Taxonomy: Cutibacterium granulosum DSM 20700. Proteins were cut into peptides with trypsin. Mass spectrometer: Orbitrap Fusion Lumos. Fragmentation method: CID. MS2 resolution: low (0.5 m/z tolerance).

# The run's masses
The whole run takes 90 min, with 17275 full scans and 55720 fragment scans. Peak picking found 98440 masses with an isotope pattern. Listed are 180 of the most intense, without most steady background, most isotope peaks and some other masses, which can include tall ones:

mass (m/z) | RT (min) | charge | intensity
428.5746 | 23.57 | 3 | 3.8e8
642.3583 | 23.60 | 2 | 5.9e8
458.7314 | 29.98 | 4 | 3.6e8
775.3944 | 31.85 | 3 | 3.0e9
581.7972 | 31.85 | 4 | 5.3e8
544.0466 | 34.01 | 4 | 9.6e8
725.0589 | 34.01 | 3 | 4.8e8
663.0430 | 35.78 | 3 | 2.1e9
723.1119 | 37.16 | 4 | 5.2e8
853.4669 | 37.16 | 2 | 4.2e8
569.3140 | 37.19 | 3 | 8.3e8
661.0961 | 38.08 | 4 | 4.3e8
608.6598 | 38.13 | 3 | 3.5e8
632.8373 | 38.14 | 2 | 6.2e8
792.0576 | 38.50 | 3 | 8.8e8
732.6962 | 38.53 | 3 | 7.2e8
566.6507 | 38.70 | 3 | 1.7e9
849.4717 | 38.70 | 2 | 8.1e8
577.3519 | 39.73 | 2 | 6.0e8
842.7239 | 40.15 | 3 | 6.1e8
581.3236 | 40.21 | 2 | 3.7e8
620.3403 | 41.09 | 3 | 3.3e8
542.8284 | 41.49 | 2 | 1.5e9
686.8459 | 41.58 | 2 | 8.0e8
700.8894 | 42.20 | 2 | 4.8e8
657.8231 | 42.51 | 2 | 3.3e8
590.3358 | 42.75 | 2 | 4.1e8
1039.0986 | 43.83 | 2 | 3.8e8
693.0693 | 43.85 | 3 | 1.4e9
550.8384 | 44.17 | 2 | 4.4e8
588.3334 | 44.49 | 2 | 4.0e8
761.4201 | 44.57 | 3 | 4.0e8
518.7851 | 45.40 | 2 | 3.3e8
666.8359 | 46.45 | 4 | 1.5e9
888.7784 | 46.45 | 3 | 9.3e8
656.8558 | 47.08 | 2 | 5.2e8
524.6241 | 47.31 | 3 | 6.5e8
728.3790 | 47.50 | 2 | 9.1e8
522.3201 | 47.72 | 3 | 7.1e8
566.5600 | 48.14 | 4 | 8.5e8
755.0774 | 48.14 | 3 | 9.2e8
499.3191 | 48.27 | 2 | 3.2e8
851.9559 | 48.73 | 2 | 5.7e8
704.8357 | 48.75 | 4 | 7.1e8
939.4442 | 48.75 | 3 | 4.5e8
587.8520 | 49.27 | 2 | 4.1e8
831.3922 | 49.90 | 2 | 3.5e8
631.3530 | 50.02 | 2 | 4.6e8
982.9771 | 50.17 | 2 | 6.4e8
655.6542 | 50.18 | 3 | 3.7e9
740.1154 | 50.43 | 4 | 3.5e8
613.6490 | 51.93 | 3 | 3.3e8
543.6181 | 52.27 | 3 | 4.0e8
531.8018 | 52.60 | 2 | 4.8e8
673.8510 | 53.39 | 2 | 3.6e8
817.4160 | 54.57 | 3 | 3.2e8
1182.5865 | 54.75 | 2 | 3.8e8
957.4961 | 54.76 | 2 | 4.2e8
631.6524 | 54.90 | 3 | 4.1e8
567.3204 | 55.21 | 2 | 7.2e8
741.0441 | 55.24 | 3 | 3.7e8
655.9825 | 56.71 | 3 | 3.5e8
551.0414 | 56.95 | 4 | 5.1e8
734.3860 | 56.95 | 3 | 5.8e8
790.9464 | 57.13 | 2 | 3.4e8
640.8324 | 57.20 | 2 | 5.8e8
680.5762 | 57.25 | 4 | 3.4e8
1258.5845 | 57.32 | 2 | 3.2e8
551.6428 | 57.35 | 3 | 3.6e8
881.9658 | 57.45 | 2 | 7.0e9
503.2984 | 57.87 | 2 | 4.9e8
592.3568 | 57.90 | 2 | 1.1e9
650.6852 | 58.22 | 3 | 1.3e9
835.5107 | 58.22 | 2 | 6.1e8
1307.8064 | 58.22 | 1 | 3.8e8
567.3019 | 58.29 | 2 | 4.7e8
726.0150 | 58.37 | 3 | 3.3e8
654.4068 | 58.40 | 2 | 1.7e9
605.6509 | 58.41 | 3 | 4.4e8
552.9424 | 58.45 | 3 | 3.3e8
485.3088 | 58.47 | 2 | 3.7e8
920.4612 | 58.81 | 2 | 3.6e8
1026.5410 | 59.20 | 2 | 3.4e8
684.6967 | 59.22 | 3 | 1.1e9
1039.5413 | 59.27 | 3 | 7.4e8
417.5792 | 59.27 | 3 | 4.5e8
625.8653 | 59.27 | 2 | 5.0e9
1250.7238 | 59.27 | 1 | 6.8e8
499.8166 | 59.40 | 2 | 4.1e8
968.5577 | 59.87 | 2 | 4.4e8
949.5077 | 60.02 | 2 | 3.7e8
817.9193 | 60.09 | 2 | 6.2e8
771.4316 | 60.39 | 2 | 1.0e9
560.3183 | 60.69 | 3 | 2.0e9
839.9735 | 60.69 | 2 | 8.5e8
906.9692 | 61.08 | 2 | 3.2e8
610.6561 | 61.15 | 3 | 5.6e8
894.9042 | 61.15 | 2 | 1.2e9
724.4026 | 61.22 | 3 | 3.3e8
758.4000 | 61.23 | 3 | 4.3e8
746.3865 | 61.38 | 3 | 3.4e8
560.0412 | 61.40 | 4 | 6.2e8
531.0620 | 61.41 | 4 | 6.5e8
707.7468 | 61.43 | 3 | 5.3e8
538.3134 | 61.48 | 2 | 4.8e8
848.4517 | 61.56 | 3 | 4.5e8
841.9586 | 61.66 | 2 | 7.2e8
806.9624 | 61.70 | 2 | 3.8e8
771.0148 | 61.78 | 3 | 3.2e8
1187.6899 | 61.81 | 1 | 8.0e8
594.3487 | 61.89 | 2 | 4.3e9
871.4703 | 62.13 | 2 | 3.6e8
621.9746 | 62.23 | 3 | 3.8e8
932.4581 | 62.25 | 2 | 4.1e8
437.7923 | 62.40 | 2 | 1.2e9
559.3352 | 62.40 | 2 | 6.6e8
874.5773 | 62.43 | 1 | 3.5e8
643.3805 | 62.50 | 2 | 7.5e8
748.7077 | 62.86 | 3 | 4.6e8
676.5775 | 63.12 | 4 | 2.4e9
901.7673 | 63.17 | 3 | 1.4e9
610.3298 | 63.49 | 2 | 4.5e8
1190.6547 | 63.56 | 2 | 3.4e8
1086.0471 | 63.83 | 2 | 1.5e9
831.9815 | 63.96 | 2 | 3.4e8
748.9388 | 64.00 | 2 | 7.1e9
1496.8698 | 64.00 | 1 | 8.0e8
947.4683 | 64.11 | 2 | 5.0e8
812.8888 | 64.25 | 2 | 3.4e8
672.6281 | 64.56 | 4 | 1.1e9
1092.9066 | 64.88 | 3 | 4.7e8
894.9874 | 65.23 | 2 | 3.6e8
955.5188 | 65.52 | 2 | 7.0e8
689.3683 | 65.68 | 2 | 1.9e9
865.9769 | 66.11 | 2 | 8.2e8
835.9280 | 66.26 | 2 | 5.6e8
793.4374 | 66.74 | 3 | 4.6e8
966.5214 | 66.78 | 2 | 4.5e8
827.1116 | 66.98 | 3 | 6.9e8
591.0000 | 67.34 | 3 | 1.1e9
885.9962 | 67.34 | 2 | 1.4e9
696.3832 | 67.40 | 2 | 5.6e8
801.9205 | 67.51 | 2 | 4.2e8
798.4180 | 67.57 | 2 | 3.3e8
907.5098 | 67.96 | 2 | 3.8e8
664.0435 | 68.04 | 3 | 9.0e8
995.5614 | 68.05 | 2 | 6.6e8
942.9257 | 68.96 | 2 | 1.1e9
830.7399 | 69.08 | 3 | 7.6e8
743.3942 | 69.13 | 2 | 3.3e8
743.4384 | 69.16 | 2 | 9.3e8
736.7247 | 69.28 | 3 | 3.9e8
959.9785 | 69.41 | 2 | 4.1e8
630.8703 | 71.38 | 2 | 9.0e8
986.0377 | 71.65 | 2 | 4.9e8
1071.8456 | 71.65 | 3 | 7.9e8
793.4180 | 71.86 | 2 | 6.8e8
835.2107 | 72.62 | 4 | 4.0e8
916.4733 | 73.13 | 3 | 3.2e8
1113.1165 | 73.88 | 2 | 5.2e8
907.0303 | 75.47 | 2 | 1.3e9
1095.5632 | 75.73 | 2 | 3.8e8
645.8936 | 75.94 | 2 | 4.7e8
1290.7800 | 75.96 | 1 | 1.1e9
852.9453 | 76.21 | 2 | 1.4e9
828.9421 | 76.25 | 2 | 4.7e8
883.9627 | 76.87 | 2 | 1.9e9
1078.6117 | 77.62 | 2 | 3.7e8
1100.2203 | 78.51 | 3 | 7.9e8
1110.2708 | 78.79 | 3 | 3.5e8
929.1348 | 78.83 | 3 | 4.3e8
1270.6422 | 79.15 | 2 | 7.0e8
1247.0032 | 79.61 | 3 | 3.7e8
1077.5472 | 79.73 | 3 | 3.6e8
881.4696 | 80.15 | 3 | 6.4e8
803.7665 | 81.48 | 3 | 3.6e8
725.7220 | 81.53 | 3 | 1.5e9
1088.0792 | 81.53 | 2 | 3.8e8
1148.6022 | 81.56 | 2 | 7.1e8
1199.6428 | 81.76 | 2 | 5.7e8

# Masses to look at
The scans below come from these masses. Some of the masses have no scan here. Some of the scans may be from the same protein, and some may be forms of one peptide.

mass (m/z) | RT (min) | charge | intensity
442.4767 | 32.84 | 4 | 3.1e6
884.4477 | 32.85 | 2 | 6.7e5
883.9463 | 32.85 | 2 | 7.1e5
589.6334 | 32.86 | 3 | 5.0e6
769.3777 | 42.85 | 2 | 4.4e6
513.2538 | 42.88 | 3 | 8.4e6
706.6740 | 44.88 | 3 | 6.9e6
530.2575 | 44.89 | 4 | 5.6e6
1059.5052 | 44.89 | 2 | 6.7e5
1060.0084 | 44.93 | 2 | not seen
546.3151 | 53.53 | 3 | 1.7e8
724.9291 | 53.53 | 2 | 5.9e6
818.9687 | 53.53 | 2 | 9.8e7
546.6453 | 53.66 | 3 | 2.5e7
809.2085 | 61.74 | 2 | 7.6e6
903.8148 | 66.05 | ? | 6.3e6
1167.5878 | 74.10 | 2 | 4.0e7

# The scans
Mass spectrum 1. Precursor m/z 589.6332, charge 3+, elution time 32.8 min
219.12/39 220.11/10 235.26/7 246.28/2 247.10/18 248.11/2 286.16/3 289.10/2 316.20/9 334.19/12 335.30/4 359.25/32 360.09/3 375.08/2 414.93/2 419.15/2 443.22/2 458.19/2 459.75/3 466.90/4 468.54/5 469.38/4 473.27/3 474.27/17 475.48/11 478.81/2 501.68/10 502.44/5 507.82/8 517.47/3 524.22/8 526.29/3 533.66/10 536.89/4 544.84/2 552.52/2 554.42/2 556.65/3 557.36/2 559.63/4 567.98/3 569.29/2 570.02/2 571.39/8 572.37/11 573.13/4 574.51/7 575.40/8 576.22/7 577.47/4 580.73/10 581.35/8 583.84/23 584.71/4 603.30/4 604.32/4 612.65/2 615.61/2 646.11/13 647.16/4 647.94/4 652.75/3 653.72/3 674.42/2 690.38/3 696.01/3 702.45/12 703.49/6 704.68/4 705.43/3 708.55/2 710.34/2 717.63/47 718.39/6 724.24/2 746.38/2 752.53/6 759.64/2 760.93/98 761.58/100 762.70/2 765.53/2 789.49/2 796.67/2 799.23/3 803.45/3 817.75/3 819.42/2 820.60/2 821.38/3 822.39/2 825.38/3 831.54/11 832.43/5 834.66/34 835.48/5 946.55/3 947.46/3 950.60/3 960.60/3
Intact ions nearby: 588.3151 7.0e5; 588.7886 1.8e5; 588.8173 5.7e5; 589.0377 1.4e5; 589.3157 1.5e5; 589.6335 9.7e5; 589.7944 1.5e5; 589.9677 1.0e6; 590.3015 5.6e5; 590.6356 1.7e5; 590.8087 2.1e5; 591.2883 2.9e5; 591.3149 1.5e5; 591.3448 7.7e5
Assignment: VFSPRPHDEIDDLAR (prob. 0.99)
Source protein: Tyrosine--tRNA ligase (tyrS, U1F7P7)
Interpreted peaks: 359.25 y3; 474.27 y4; 702.45 y6; 831.54 y7; 946.55 y8; 717.63 y12 2+; 760.93 y13 2+; 507.82 y13 3+; 834.66 y14 2+; 247.10 b2; 334.19 b3; 821.38 b7; 761.58 b13 2+; 571.39 y5-H2O; 572.37 y5-NH3; 316.20 b3-H2O; 580.73 b10-H2O 2+; 219.12 a2; 583.84 parent-H2O 3+; 360.09 y3 isotope; 703.49 y6 isotope; 832.43 y7 isotope

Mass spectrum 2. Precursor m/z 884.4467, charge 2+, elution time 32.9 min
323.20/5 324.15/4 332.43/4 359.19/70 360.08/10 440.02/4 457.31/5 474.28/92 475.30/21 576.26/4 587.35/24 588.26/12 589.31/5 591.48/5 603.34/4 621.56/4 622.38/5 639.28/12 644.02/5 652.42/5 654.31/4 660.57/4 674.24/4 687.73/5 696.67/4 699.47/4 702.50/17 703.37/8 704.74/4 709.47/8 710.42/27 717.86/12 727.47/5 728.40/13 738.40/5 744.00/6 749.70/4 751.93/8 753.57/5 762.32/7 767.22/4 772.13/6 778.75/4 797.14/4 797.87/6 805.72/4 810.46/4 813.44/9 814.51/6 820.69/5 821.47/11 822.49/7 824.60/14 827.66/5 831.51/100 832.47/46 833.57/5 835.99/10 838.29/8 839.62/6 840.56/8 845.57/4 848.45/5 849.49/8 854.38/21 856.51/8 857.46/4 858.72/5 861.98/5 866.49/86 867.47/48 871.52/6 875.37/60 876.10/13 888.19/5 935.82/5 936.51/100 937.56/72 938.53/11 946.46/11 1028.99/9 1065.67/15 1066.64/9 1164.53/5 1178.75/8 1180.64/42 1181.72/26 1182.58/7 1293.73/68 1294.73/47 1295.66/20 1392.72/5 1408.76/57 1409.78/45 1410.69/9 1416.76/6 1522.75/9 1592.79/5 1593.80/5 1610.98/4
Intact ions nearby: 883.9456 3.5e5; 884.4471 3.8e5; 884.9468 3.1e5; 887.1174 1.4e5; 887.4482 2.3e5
Assignment: VFSPRPHDEIDDLAR as its M+1 isotope (prob. 0.99)
Source protein: Tyrosine--tRNA ligase (tyrS, U1F7P7)
Interpreted peaks: 359.19 y3; 474.28 y4; 702.50 y6; 831.51 y7; 946.46 y8; 1180.64 y10; 587.35 b5; 821.47 b7; 936.51 b8; 1065.67 b9; 1178.75 b10; 1293.73 b11; 1408.76 b12; 1592.79 b14; 457.31 y4-NH3; 813.44 y7-H2O; 1416.76 y12-NH3; 751.93 y13-H2O 2+; 875.37 parent-H2O 2+; 360.08 y3 isotope; 475.30 y4 isotope; 588.26 b5 isotope; 703.37 y6 isotope; 822.49 b7 isotope; 832.47 y7 isotope; 937.56 b8 isotope; 1066.64 b9 isotope; 1181.72 y10 isotope; 1294.73 b11 isotope; 1409.78 b12 isotope; 1593.80 b14 isotope

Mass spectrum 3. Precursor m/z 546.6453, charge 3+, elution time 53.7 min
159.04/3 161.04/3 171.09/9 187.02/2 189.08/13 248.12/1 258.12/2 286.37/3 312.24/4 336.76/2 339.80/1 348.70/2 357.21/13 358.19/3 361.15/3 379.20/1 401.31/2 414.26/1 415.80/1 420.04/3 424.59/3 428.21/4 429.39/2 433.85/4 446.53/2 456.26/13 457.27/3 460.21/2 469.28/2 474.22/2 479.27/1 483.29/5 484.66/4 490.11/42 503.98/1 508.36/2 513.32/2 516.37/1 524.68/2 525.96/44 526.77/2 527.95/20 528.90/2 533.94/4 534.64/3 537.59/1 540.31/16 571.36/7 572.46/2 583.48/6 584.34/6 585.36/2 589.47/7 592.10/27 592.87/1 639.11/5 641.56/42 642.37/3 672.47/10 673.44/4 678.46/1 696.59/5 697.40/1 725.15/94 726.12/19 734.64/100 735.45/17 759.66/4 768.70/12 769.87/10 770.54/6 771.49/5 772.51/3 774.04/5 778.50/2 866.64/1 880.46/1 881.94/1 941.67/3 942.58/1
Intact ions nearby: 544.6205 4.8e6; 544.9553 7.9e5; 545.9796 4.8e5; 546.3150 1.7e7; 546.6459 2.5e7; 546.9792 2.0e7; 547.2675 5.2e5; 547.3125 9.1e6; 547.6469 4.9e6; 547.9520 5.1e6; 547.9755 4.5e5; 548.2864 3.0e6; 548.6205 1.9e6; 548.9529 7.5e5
Assignment: TSGDVVHGLVTPLLTK as its M+1 isotope (prob. 0.90)
Source protein: Tyrosine--tRNA ligase (tyrS, U1F7P7)
Interpreted peaks: 571.36 y5; 672.47 y6; 941.67 y9; 589.47 y11 2+; 725.15 y14 2+; 768.70 y15 2+; 189.08 b2; 460.21 b5; 483.29 b10 2+; 533.94 b11 2+; 456.26 y4-H2O; 171.09 b2-H2O; 161.04 a2; 572.46 y5 isotope; 673.44 y6 isotope; 942.58 y9 isotope

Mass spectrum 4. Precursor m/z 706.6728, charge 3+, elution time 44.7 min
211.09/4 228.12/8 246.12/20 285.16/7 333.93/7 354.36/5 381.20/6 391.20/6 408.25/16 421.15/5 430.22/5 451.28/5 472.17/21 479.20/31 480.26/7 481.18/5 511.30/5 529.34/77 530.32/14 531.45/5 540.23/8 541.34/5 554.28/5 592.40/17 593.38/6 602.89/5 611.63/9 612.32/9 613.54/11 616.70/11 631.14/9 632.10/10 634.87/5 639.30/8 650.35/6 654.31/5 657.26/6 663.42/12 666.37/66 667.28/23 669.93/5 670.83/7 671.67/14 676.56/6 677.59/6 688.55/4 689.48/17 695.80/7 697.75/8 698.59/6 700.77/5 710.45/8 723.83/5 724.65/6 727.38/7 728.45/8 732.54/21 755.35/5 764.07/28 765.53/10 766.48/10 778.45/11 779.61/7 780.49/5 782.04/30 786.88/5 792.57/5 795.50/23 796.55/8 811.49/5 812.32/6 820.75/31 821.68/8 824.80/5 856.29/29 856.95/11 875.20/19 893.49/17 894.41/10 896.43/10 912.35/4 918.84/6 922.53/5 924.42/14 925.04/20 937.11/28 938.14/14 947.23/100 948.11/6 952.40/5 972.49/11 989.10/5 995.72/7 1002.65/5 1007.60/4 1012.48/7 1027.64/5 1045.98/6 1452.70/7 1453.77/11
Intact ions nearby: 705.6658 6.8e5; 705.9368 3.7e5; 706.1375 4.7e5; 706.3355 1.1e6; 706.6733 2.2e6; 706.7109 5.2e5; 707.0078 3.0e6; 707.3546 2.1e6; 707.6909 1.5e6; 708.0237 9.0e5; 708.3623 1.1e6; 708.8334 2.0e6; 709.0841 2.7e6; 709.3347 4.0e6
Assignment: AAQHALADDITDMVHGPEAR (prob. 0.99)
Source protein: Tyrosine--tRNA ligase (tyrS, U1F7P7)
Interpreted peaks: 246.12 y2; 472.17 y4; 529.34 y5; 666.37 y6; 765.53 y7; 896.43 y8; 613.54 y11 2+; 670.83 y12 2+; 728.45 y13 2+; 764.07 y14 2+; 820.75 y15 2+; 856.29 y16 2+; 924.42 y17 2+; 616.70 y17 3+; 408.25 b4; 479.20 b5; 592.40 b6; 663.42 b7; 778.45 b8; 893.49 b9; 554.28 b11 2+; 1452.70 b14; 795.50 b15 2+; 937.11 b18 2+; 972.49 b19 2+; 511.30 y5-H2O; 391.20 b4-NH3; 451.28 a5; 480.26 b5 isotope; 530.32 y5 isotope; 593.38 b6 isotope; 667.28 y6 isotope; 779.61 b8 isotope; 894.41 b9 isotope

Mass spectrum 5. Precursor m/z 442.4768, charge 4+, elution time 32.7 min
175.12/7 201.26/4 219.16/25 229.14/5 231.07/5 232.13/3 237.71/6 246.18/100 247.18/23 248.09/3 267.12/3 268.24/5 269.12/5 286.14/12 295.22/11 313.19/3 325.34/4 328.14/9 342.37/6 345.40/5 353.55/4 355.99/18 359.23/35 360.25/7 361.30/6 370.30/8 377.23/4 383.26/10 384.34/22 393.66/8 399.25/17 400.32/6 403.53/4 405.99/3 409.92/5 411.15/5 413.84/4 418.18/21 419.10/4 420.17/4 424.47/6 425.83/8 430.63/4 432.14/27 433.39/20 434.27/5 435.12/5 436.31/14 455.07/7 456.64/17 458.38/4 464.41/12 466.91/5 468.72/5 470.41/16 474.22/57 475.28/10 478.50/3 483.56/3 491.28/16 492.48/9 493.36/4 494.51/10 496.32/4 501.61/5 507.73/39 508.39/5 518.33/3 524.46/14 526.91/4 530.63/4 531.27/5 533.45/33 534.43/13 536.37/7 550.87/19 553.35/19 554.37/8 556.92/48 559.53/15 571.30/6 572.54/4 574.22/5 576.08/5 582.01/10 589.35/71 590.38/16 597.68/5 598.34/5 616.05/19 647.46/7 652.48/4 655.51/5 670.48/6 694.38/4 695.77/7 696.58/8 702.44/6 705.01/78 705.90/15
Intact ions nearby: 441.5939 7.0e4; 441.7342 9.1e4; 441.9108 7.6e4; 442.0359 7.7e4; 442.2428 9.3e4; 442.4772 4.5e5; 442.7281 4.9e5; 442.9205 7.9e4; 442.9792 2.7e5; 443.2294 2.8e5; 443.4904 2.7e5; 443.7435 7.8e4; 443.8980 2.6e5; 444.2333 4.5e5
Same neutral mass as scan 1, at another charge and at about the same time. Shared peaks include scan 1's y3, y4, y6 and y13 3+.
Assignment: VFSPRPHDEIDDLAR (prob. 0.99)
Source protein: Tyrosine--tRNA ligase (tyrS, U1F7P7)
Interpreted peaks: 175.12 y1; 246.18 y2; 359.23 y3; 474.22 y4; 589.35 y5; 295.22 y5 2+; 702.44 y6; 507.73 y13 3+; 556.92 y14 3+; 533.45 b9 2+; 705.01 b12 2+; 524.46 b9-H2O 2+; 219.16 a2; 360.25 y3 isotope; 475.28 y4 isotope; 590.38 y5 isotope

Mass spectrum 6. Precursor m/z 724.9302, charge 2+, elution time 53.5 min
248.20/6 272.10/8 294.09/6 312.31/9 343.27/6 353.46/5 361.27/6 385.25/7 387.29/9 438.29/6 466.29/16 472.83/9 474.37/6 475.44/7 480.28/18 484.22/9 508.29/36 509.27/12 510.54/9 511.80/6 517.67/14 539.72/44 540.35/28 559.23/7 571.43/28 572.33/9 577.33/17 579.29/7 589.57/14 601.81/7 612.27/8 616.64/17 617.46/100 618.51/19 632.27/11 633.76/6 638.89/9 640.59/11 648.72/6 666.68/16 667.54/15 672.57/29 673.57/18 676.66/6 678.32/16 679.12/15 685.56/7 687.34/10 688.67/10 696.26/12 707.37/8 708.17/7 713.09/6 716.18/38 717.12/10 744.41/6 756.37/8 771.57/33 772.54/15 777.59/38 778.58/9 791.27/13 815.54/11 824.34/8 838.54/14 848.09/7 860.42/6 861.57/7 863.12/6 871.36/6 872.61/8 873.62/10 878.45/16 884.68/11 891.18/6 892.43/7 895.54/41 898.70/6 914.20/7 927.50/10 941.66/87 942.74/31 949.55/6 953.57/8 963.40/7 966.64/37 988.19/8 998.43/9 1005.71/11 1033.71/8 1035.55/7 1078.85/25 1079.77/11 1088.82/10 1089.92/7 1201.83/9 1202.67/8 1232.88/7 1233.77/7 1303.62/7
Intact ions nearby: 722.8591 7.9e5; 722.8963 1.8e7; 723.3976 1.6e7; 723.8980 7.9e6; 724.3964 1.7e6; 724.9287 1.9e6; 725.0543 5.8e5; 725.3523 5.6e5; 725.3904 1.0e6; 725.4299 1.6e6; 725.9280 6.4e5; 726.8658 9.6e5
Assignment: GDVVHGLVTPLLTK (prob. 0.99)
Source protein: Tyrosine--tRNA ligase (tyrS, U1F7P7)
Interpreted peaks: 248.20 y2; 361.27 y3; 474.37 y4; 571.43 y5; 672.57 y6; 771.57 y7; 884.68 y8; 941.66 y9; 1078.85 y10; 539.72 y10 2+; 589.57 y11 2+; 638.89 y12 2+; 272.10 b3; 508.29 b5; 678.32 b7; 777.59 b8; 878.45 b9; 1088.82 b11; 1201.83 b12; 860.42 b9-H2O; 480.28 a5; 716.18 parent-H2O 2+; 509.27 b5 isotope; 572.33 y5 isotope; 772.54 y7 isotope; 778.58 b8 isotope; 942.74 y9 isotope; 1079.77 y10 isotope; 1089.92 b11 isotope; 1202.67 b12 isotope

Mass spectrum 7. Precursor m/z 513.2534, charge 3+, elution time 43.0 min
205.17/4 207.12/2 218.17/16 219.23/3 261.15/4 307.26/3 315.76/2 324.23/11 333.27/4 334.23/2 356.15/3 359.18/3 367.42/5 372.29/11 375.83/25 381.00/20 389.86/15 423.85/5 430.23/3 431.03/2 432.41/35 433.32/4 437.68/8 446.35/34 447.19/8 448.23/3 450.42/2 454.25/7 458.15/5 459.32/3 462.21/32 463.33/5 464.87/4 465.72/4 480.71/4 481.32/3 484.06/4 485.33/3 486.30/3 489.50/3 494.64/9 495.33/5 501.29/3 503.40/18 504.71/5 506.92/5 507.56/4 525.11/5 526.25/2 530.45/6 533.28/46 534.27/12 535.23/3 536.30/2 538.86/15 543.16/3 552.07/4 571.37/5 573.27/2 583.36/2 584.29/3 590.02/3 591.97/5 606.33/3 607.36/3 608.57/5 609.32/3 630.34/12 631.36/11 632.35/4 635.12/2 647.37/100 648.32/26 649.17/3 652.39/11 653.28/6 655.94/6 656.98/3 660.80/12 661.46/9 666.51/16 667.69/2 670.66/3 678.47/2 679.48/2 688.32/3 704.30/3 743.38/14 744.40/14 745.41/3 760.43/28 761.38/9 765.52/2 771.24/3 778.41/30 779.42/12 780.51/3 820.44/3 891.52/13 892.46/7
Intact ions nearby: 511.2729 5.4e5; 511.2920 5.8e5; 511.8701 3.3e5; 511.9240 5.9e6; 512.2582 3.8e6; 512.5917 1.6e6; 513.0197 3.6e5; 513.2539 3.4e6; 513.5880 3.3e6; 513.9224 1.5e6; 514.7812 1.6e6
Assignment: AFHQFFLNAEDAK (prob. 0.99)
Source protein: Tyrosine--tRNA ligase (tyrS, U1F7P7)
Interpreted peaks: 218.17 y2; 333.27 y3; 462.21 y4; 533.28 y5; 647.37 y6; 324.23 y6 2+; 760.43 y7; 356.15 b3; 778.41 b6; 389.86 b6 2+; 891.52 b7; 446.35 b7 2+; 503.40 b8 2+; 538.86 b9 2+; 630.34 y6-NH3; 743.38 y7-NH3; 381.00 y7 2+ or b6-H2O 2+; 660.80 b11 2+ or y11 2+; 463.33 y4 isotope; 534.27 y5 isotope; 648.32 y6 isotope; 761.38 y7 isotope; 779.42 b6 isotope; 892.46 b7 isotope

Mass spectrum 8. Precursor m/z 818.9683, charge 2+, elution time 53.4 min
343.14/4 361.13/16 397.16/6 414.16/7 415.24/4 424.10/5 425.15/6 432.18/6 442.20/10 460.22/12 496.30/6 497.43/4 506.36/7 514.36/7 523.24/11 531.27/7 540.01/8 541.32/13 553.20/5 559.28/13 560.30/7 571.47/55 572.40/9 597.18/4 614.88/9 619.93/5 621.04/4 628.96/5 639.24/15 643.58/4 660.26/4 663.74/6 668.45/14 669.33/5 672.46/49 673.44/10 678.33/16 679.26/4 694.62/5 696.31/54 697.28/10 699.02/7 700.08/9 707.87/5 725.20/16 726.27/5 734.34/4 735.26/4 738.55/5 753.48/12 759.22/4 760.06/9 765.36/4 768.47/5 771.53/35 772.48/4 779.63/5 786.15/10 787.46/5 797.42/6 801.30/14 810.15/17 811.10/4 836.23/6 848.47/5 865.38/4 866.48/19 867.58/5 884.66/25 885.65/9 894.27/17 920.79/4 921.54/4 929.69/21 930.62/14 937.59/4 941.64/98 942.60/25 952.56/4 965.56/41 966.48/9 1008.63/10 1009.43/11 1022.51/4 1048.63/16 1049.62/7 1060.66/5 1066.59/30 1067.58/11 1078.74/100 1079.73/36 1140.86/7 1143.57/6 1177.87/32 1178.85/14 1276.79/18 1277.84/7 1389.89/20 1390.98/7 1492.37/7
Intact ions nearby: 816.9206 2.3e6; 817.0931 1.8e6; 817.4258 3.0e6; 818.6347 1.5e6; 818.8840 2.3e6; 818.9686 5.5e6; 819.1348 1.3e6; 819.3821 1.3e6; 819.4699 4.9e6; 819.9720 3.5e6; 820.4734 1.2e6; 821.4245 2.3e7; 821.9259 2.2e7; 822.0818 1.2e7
Compared with scan 6, this peptide measures about 188.08 Da heavier. The two peak together, so the shorter may have broken off the longer in the ion source. Recurring here: scan 6's y5, y6, y7, y8, y9, y10 and y10 2+. Shifted by that mass: that scan's b3 to 460.22 (b5 here), b5 to 696.31 (b7 here), b7 to 866.48 (b9 here), b8 to 965.56 (b10 here), b9 to 1066.59 (b11 here).
Assignment: TSGDVVHGLVTPLLTK (prob. 0.99)
Source protein: Tyrosine--tRNA ligase (tyrS, U1F7P7)
Interpreted peaks: 571.47 y5; 672.46 y6; 771.53 y7; 884.66 y8; 941.64 y9; 1078.74 y10; 540.01 y10 2+; 1177.87 y11; 1276.79 y12; 725.20 y14 2+; 768.47 y15 2+; 361.13 b4; 460.22 b5; 559.28 b6; 696.31 b7; 866.48 b9; 965.56 b10; 1066.59 b11; 1389.89 b14; 1060.66 y10-H2O; 343.14 b4-H2O; 442.20 b5-H2O; 541.32 b6-H2O; 678.33 b7-H2O; 848.47 b9-H2O; 1048.63 b11-H2O; 432.18 a5; 531.27 a6; 668.45 a7; 937.59 a10; 639.24 y12 2+ or b13 2+; 753.48 b8 or y7-H2O; 810.15 parent-H2O 2+; 572.40 y5 isotope; 673.44 y6 isotope; 679.26 b7-H2O isotope; 697.28 b7 isotope; 772.48 y7 isotope; 885.65 y8 isotope; 942.60 y9 isotope; 966.48 b10 isotope; 1049.62 b11-H2O isotope; 1067.58 b11 isotope; 1079.73 y10 isotope; 1178.85 y11 isotope; 1277.84 y12 isotope; 1390.98 b14 isotope

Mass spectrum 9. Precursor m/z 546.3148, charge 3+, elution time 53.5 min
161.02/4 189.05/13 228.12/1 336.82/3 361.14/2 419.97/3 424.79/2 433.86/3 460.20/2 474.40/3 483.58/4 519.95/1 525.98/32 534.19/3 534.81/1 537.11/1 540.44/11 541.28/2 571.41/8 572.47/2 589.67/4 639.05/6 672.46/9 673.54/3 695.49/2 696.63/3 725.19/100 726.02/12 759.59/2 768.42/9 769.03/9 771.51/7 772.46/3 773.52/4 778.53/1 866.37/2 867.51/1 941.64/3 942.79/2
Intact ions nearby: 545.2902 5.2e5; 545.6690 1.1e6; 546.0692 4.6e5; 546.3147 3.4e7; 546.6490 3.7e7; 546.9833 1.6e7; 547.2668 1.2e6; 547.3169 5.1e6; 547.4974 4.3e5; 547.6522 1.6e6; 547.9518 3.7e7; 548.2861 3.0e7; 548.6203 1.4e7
Same neutral mass as scan 8, in a different charge state and at about the same time. Recurring here: scan 8's b5, b9, y5, y6, y7, y9, y14 2+ and y15 2+.
Assignment: TSGDVVHGLVTPLLTK (prob. 0.99)
Source protein: Tyrosine--tRNA ligase (tyrS, U1F7P7)
Interpreted peaks: 571.41 y5; 672.46 y6; 336.82 y6 2+; 771.51 y7; 941.64 y9; 589.67 y11 2+; 696.63 y13 2+; 725.19 y14 2+; 768.42 y15 2+; 189.05 b2; 361.14 b4; 460.20 b5; 866.37 b9; 759.59 y15-H2O 2+; 424.79 b9-H2O 2+; 161.02 a2; 572.47 y5 isotope; 673.54 y6 isotope; 772.46 y7 isotope; 867.51 b9 isotope; 942.79 y9 isotope

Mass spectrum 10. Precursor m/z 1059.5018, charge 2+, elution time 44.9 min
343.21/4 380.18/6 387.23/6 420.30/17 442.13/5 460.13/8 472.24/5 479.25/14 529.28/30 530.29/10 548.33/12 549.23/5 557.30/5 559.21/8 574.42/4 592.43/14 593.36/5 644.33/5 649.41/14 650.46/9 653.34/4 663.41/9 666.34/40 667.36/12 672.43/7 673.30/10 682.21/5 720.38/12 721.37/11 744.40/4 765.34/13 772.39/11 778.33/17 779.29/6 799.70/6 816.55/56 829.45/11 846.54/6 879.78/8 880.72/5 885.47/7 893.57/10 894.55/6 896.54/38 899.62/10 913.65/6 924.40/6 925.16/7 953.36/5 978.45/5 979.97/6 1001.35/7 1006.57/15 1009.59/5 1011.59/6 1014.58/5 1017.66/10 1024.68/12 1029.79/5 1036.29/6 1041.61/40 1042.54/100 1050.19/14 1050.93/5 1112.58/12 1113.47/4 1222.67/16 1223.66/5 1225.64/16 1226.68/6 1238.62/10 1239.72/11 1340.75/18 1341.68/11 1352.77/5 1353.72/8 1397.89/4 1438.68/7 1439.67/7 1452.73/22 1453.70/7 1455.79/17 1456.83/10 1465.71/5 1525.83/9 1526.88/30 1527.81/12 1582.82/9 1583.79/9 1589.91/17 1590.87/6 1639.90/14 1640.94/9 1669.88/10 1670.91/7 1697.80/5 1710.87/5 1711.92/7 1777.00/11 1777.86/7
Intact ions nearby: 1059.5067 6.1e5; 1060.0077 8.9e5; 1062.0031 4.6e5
Same neutral mass as scan 4, in a different charge state and at about the same time. Shared peaks include that scan's b8, b9, b14, y4, y5, y6, y7 and y8.
Assignment: AAQHALADDITDMVHGPEAR (prob. 0.90)
Source protein: Tyrosine--tRNA ligase (tyrS, U1F7P7)
Interpreted peaks: 472.24 y4; 529.28 y5; 666.34 y6; 765.34 y7; 896.54 y8; 1011.59 y9; 1112.58 y10; 1225.64 y11; 1340.75 y12; 1455.79 y13; 1526.88 y14; 1639.90 y15; 1710.87 y16; 479.25 b5; 592.43 b6; 663.41 b7; 778.33 b8; 893.57 b9; 1006.57 b10; 1222.67 b12; 1353.72 b13; 1452.73 b14; 1589.91 b15; 649.41 y6-NH3; 1438.68 y13-NH3; 574.42 b6-H2O; 380.18 a4; 530.29 y5 isotope; 593.36 b6 isotope; 667.36 y6 isotope; 779.29 b8 isotope; 894.55 b9 isotope; 1113.47 y10 isotope; 1223.66 b12 isotope; 1226.68 y11 isotope; 1341.68 y12 isotope; 1439.67 y13-NH3 isotope; 1453.70 b14 isotope; 1456.83 y13 isotope; 1527.81 y14 isotope; 1590.87 b15 isotope; 1640.94 y15 isotope

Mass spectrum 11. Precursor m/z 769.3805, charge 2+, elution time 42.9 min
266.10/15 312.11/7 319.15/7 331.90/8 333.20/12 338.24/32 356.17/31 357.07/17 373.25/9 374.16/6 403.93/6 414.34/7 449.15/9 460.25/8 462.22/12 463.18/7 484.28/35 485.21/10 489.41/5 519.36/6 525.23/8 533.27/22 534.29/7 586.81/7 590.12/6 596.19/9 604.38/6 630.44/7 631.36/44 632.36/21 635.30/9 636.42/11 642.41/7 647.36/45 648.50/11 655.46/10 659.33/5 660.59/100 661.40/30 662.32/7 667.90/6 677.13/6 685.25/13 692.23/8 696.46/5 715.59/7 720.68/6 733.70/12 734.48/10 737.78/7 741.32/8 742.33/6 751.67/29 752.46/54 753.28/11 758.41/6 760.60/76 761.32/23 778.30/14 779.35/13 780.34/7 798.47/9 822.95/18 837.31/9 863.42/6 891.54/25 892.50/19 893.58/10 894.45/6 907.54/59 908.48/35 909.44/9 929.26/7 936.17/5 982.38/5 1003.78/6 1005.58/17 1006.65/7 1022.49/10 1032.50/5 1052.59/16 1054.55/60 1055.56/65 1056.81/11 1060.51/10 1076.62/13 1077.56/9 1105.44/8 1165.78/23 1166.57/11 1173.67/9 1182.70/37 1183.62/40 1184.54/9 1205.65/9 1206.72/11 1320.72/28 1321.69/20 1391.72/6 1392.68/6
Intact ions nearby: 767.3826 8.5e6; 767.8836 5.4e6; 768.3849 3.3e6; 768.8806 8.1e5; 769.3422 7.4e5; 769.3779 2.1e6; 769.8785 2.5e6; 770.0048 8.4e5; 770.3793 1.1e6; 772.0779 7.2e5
Same neutral mass as scan 7, at another charge and at about the same time. The peaks in common include that scan's b3, b6, b7, y3, y4, y5 and y6.
Assignment: AFHQFFLNAEDAK (prob. 0.99)
Source protein: Tyrosine--tRNA ligase (tyrS, U1F7P7)
Interpreted peaks: 333.20 y3; 462.22 y4; 533.27 y5; 647.36 y6; 907.54 y8; 1054.55 y9; 1182.70 y10; 660.59 y11 2+; 356.17 b3; 484.28 b4; 631.36 b5; 778.30 b6; 891.54 b7; 1005.58 b8; 1076.62 b9; 1205.65 b10; 1320.72 b11; 1391.72 b12; 338.24 b3-H2O; 760.60 parent-H2O 2+; 485.21 b4 isotope; 534.29 y5 isotope; 632.36 b5 isotope; 648.50 y6 isotope; 908.48 y8 isotope; 1006.65 b8 isotope; 1077.56 b9 isotope; 1321.69 b11 isotope; 1392.68 b12 isotope

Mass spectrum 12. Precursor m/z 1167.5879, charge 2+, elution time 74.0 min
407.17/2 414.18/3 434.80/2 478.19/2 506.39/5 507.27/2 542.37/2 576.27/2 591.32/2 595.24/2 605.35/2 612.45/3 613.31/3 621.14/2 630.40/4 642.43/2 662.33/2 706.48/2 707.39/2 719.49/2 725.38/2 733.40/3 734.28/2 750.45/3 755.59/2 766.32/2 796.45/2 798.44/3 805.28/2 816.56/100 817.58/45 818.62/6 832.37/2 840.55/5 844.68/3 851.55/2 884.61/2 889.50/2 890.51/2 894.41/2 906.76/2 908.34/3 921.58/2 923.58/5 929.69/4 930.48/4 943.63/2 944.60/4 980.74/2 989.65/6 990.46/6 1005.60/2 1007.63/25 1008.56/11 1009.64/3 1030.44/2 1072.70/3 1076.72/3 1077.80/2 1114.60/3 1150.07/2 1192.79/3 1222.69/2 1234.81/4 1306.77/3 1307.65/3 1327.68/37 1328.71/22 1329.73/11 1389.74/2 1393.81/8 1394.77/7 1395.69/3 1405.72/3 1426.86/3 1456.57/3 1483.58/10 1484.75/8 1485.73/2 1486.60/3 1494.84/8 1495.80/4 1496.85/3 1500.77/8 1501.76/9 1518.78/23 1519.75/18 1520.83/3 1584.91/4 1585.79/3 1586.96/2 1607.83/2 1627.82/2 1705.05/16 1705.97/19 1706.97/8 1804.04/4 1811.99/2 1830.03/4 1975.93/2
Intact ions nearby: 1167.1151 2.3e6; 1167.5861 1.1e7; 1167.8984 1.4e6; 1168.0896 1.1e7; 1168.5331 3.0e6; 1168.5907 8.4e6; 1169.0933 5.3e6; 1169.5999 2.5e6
Assignment: VTDADQPLTSDDFLPGGVAFLR (prob. 0.99)
Source protein: Tyrosine--tRNA ligase (tyrS, U1F7P7)
Interpreted peaks: 506.39 y4; 605.35 y5; 662.33 y6; 719.49 y7; 816.56 y8; 929.69 y9; 1076.72 y10; 1306.77 y12; 1393.81 y13; 1494.84 y14; 1705.05 y16; 630.40 b6; 840.55 b8; 1405.72 b13; 1518.78 b14; 612.45 b6-H2O; 923.58 b9-H2O; 1500.77 b14-H2O; 1501.76 b14-NH3; 1811.99 b18-NH3; 507.27 y4 isotope; 817.58 y8 isotope; 1077.80 y10 isotope; 1394.77 y13 isotope; 1495.80 y14 isotope; 1519.75 b14 isotope; 1705.97 y16 isotope

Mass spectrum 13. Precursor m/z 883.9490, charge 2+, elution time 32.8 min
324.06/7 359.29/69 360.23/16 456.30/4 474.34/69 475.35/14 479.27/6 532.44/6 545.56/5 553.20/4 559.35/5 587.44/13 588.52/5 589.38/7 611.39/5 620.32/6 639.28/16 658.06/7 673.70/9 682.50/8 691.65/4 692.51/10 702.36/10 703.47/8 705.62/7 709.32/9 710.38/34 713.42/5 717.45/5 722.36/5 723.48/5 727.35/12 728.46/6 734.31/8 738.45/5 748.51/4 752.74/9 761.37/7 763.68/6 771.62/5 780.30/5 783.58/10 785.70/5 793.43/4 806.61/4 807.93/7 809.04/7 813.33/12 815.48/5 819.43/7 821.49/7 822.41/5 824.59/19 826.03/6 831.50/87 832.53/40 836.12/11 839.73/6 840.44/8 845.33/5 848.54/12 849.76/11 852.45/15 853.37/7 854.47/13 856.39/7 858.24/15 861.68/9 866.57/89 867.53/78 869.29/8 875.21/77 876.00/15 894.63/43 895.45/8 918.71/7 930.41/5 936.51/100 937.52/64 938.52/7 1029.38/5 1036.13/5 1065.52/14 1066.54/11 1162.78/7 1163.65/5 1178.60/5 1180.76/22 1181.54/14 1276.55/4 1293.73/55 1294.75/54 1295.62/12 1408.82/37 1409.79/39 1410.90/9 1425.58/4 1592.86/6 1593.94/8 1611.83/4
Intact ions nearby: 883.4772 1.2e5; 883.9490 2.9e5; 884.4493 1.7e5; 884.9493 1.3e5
The same neutral mass as scan 5, in a different charge state and at about the same time. The peaks in common include that scan's y3, y4, y5 and y6.
Assignment: VFSPRPHDEIDDLAR (prob. 0.99)
Source protein: Tyrosine--tRNA ligase (tyrS, U1F7P7)
Interpreted peaks: 359.29 y3; 474.34 y4; 589.38 y5; 702.36 y6; 831.50 y7; 1180.76 y10; 717.45 y12 2+; 587.44 b5; 821.49 b7; 936.51 b8; 1178.60 b10; 1293.73 b11; 1408.82 b12; 1592.86 b14; 456.30 y4-H2O; 559.35 a5; 1065.52 b9 or y9-H2O; 875.21 parent-H2O 2+; 360.23 y3 isotope; 475.35 y4 isotope; 588.52 b5 isotope; 832.53 y7 isotope; 937.52 b8 isotope; 1294.75 b11 isotope; 1409.79 b12 isotope

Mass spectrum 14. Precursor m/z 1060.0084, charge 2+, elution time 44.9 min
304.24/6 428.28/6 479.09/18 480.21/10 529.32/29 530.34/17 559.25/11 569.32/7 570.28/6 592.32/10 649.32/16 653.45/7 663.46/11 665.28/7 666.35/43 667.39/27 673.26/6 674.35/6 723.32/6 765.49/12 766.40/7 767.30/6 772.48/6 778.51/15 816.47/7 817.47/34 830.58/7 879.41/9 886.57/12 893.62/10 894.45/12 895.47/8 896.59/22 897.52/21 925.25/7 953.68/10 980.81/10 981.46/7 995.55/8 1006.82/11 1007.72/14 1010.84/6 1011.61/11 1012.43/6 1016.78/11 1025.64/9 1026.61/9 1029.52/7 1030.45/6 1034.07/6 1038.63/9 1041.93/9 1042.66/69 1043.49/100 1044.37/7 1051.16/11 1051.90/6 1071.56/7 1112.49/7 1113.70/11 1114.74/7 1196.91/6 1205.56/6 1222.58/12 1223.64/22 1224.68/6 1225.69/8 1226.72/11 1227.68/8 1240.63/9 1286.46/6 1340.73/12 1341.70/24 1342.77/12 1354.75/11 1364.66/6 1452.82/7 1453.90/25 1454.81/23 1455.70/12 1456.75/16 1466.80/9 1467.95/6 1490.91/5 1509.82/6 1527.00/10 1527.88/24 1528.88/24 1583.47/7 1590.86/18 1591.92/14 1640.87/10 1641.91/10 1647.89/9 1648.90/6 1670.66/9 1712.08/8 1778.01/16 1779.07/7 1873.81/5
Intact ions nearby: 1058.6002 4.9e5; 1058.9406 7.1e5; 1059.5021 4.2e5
Assignment: AAQHALADDITDMVHGPEAR as its M+1 isotope (prob. 0.99)
Source protein: Tyrosine--tRNA ligase (tyrS, U1F7P7)
Interpreted peaks: 529.32 y5; 666.35 y6; 765.49 y7; 896.59 y8; 1011.61 y9; 1112.49 y10; 1225.69 y11; 1340.73 y12; 479.09 b5; 592.32 b6; 663.46 b7; 778.51 b8; 893.62 b9; 1222.58 b12; 1452.82 b14; 649.32 y6-NH3; 879.41 y8-NH3; 1509.82 y14-NH3; 1205.56 b12-NH3; 766.40 y7 isotope; 1012.43 y9 isotope

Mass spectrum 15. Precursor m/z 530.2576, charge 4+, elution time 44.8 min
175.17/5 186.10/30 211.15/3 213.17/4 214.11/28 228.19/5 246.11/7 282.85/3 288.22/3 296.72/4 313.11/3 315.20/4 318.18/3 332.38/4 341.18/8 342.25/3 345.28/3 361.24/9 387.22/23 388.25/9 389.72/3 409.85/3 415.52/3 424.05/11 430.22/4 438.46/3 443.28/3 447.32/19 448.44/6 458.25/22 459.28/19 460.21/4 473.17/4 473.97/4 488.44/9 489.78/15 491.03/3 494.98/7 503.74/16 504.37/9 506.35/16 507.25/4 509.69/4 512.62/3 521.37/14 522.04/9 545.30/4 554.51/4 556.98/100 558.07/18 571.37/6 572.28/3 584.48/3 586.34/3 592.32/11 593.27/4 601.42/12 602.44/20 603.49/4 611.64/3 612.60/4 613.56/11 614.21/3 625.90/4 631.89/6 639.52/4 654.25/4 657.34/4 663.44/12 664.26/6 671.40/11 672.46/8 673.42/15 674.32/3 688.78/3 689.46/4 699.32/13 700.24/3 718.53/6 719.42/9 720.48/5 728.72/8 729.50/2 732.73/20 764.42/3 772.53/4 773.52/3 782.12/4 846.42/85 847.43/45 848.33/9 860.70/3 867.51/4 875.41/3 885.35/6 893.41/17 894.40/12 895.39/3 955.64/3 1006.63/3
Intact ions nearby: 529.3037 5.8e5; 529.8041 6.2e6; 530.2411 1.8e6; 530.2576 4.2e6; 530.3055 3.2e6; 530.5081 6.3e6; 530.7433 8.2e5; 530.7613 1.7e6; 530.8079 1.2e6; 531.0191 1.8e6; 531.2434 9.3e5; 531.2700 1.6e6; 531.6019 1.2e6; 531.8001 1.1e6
The same neutral mass as scan 4, at another charge and at about the same time. Shared peaks include scan 4's b6, b7, b9, y2 and y11 2+.
Assignment: AAQHALADDITDMVHGPEAR (prob. 0.99)
Source protein: Tyrosine--tRNA ligase (tyrS, U1F7P7)
Interpreted peaks: 175.17 y1; 246.11 y2; 506.35 y9 2+; 556.98 y10 2+; 613.56 y11 2+; 592.32 b6; 663.44 b7; 893.41 b9; 447.32 b9 2+; 1006.63 b10; 503.74 b10 2+; 719.42 y13-H2O 2+; 593.27 b6 isotope; 664.26 b7 isotope; 894.40 b9 isotope

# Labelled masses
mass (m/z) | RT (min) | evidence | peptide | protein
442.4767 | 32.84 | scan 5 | VFSPRPHDEIDDLAR | tyrS
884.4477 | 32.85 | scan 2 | VFSPRPHDEIDDLAR as its M+1 isotope | tyrS
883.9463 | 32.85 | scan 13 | VFSPRPHDEIDDLAR | tyrS
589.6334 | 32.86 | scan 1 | VFSPRPHDEIDDLAR | tyrS
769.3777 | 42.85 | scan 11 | AFHQFFLNAEDAK | tyrS
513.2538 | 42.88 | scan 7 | AFHQFFLNAEDAK | tyrS
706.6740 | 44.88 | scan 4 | AAQHALADDITDMVHGPEAR | tyrS
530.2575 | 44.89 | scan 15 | AAQHALADDITDMVHGPEAR | tyrS
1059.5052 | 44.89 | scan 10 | AAQHALADDITDMVHGPEAR | tyrS
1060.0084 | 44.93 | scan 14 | AAQHALADDITDMVHGPEAR as its M+1 isotope | tyrS
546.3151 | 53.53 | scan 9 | TSGDVVHGLVTPLLTK | tyrS
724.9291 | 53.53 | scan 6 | GDVVHGLVTPLLTK | tyrS
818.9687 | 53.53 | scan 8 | TSGDVVHGLVTPLLTK | tyrS
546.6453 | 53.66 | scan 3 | TSGDVVHGLVTPLLTK as its M+1 isotope | tyrS
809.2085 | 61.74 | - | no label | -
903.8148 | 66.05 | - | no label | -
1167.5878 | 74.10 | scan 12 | VTDADQPLTSDDFLPGGVAFLR | tyrS

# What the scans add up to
- Scans 1, 2, 3, 4, 5, 6, 7, 8, 9, 10, 11, 12, 13, 14 and 15: 6 peptides of Tyrosine--tRNA ligase (tyrS, U1F7P7). These scans cover residues 208-223, 248-260, 267-281, 291-310 and 386-407 of its 418 residues.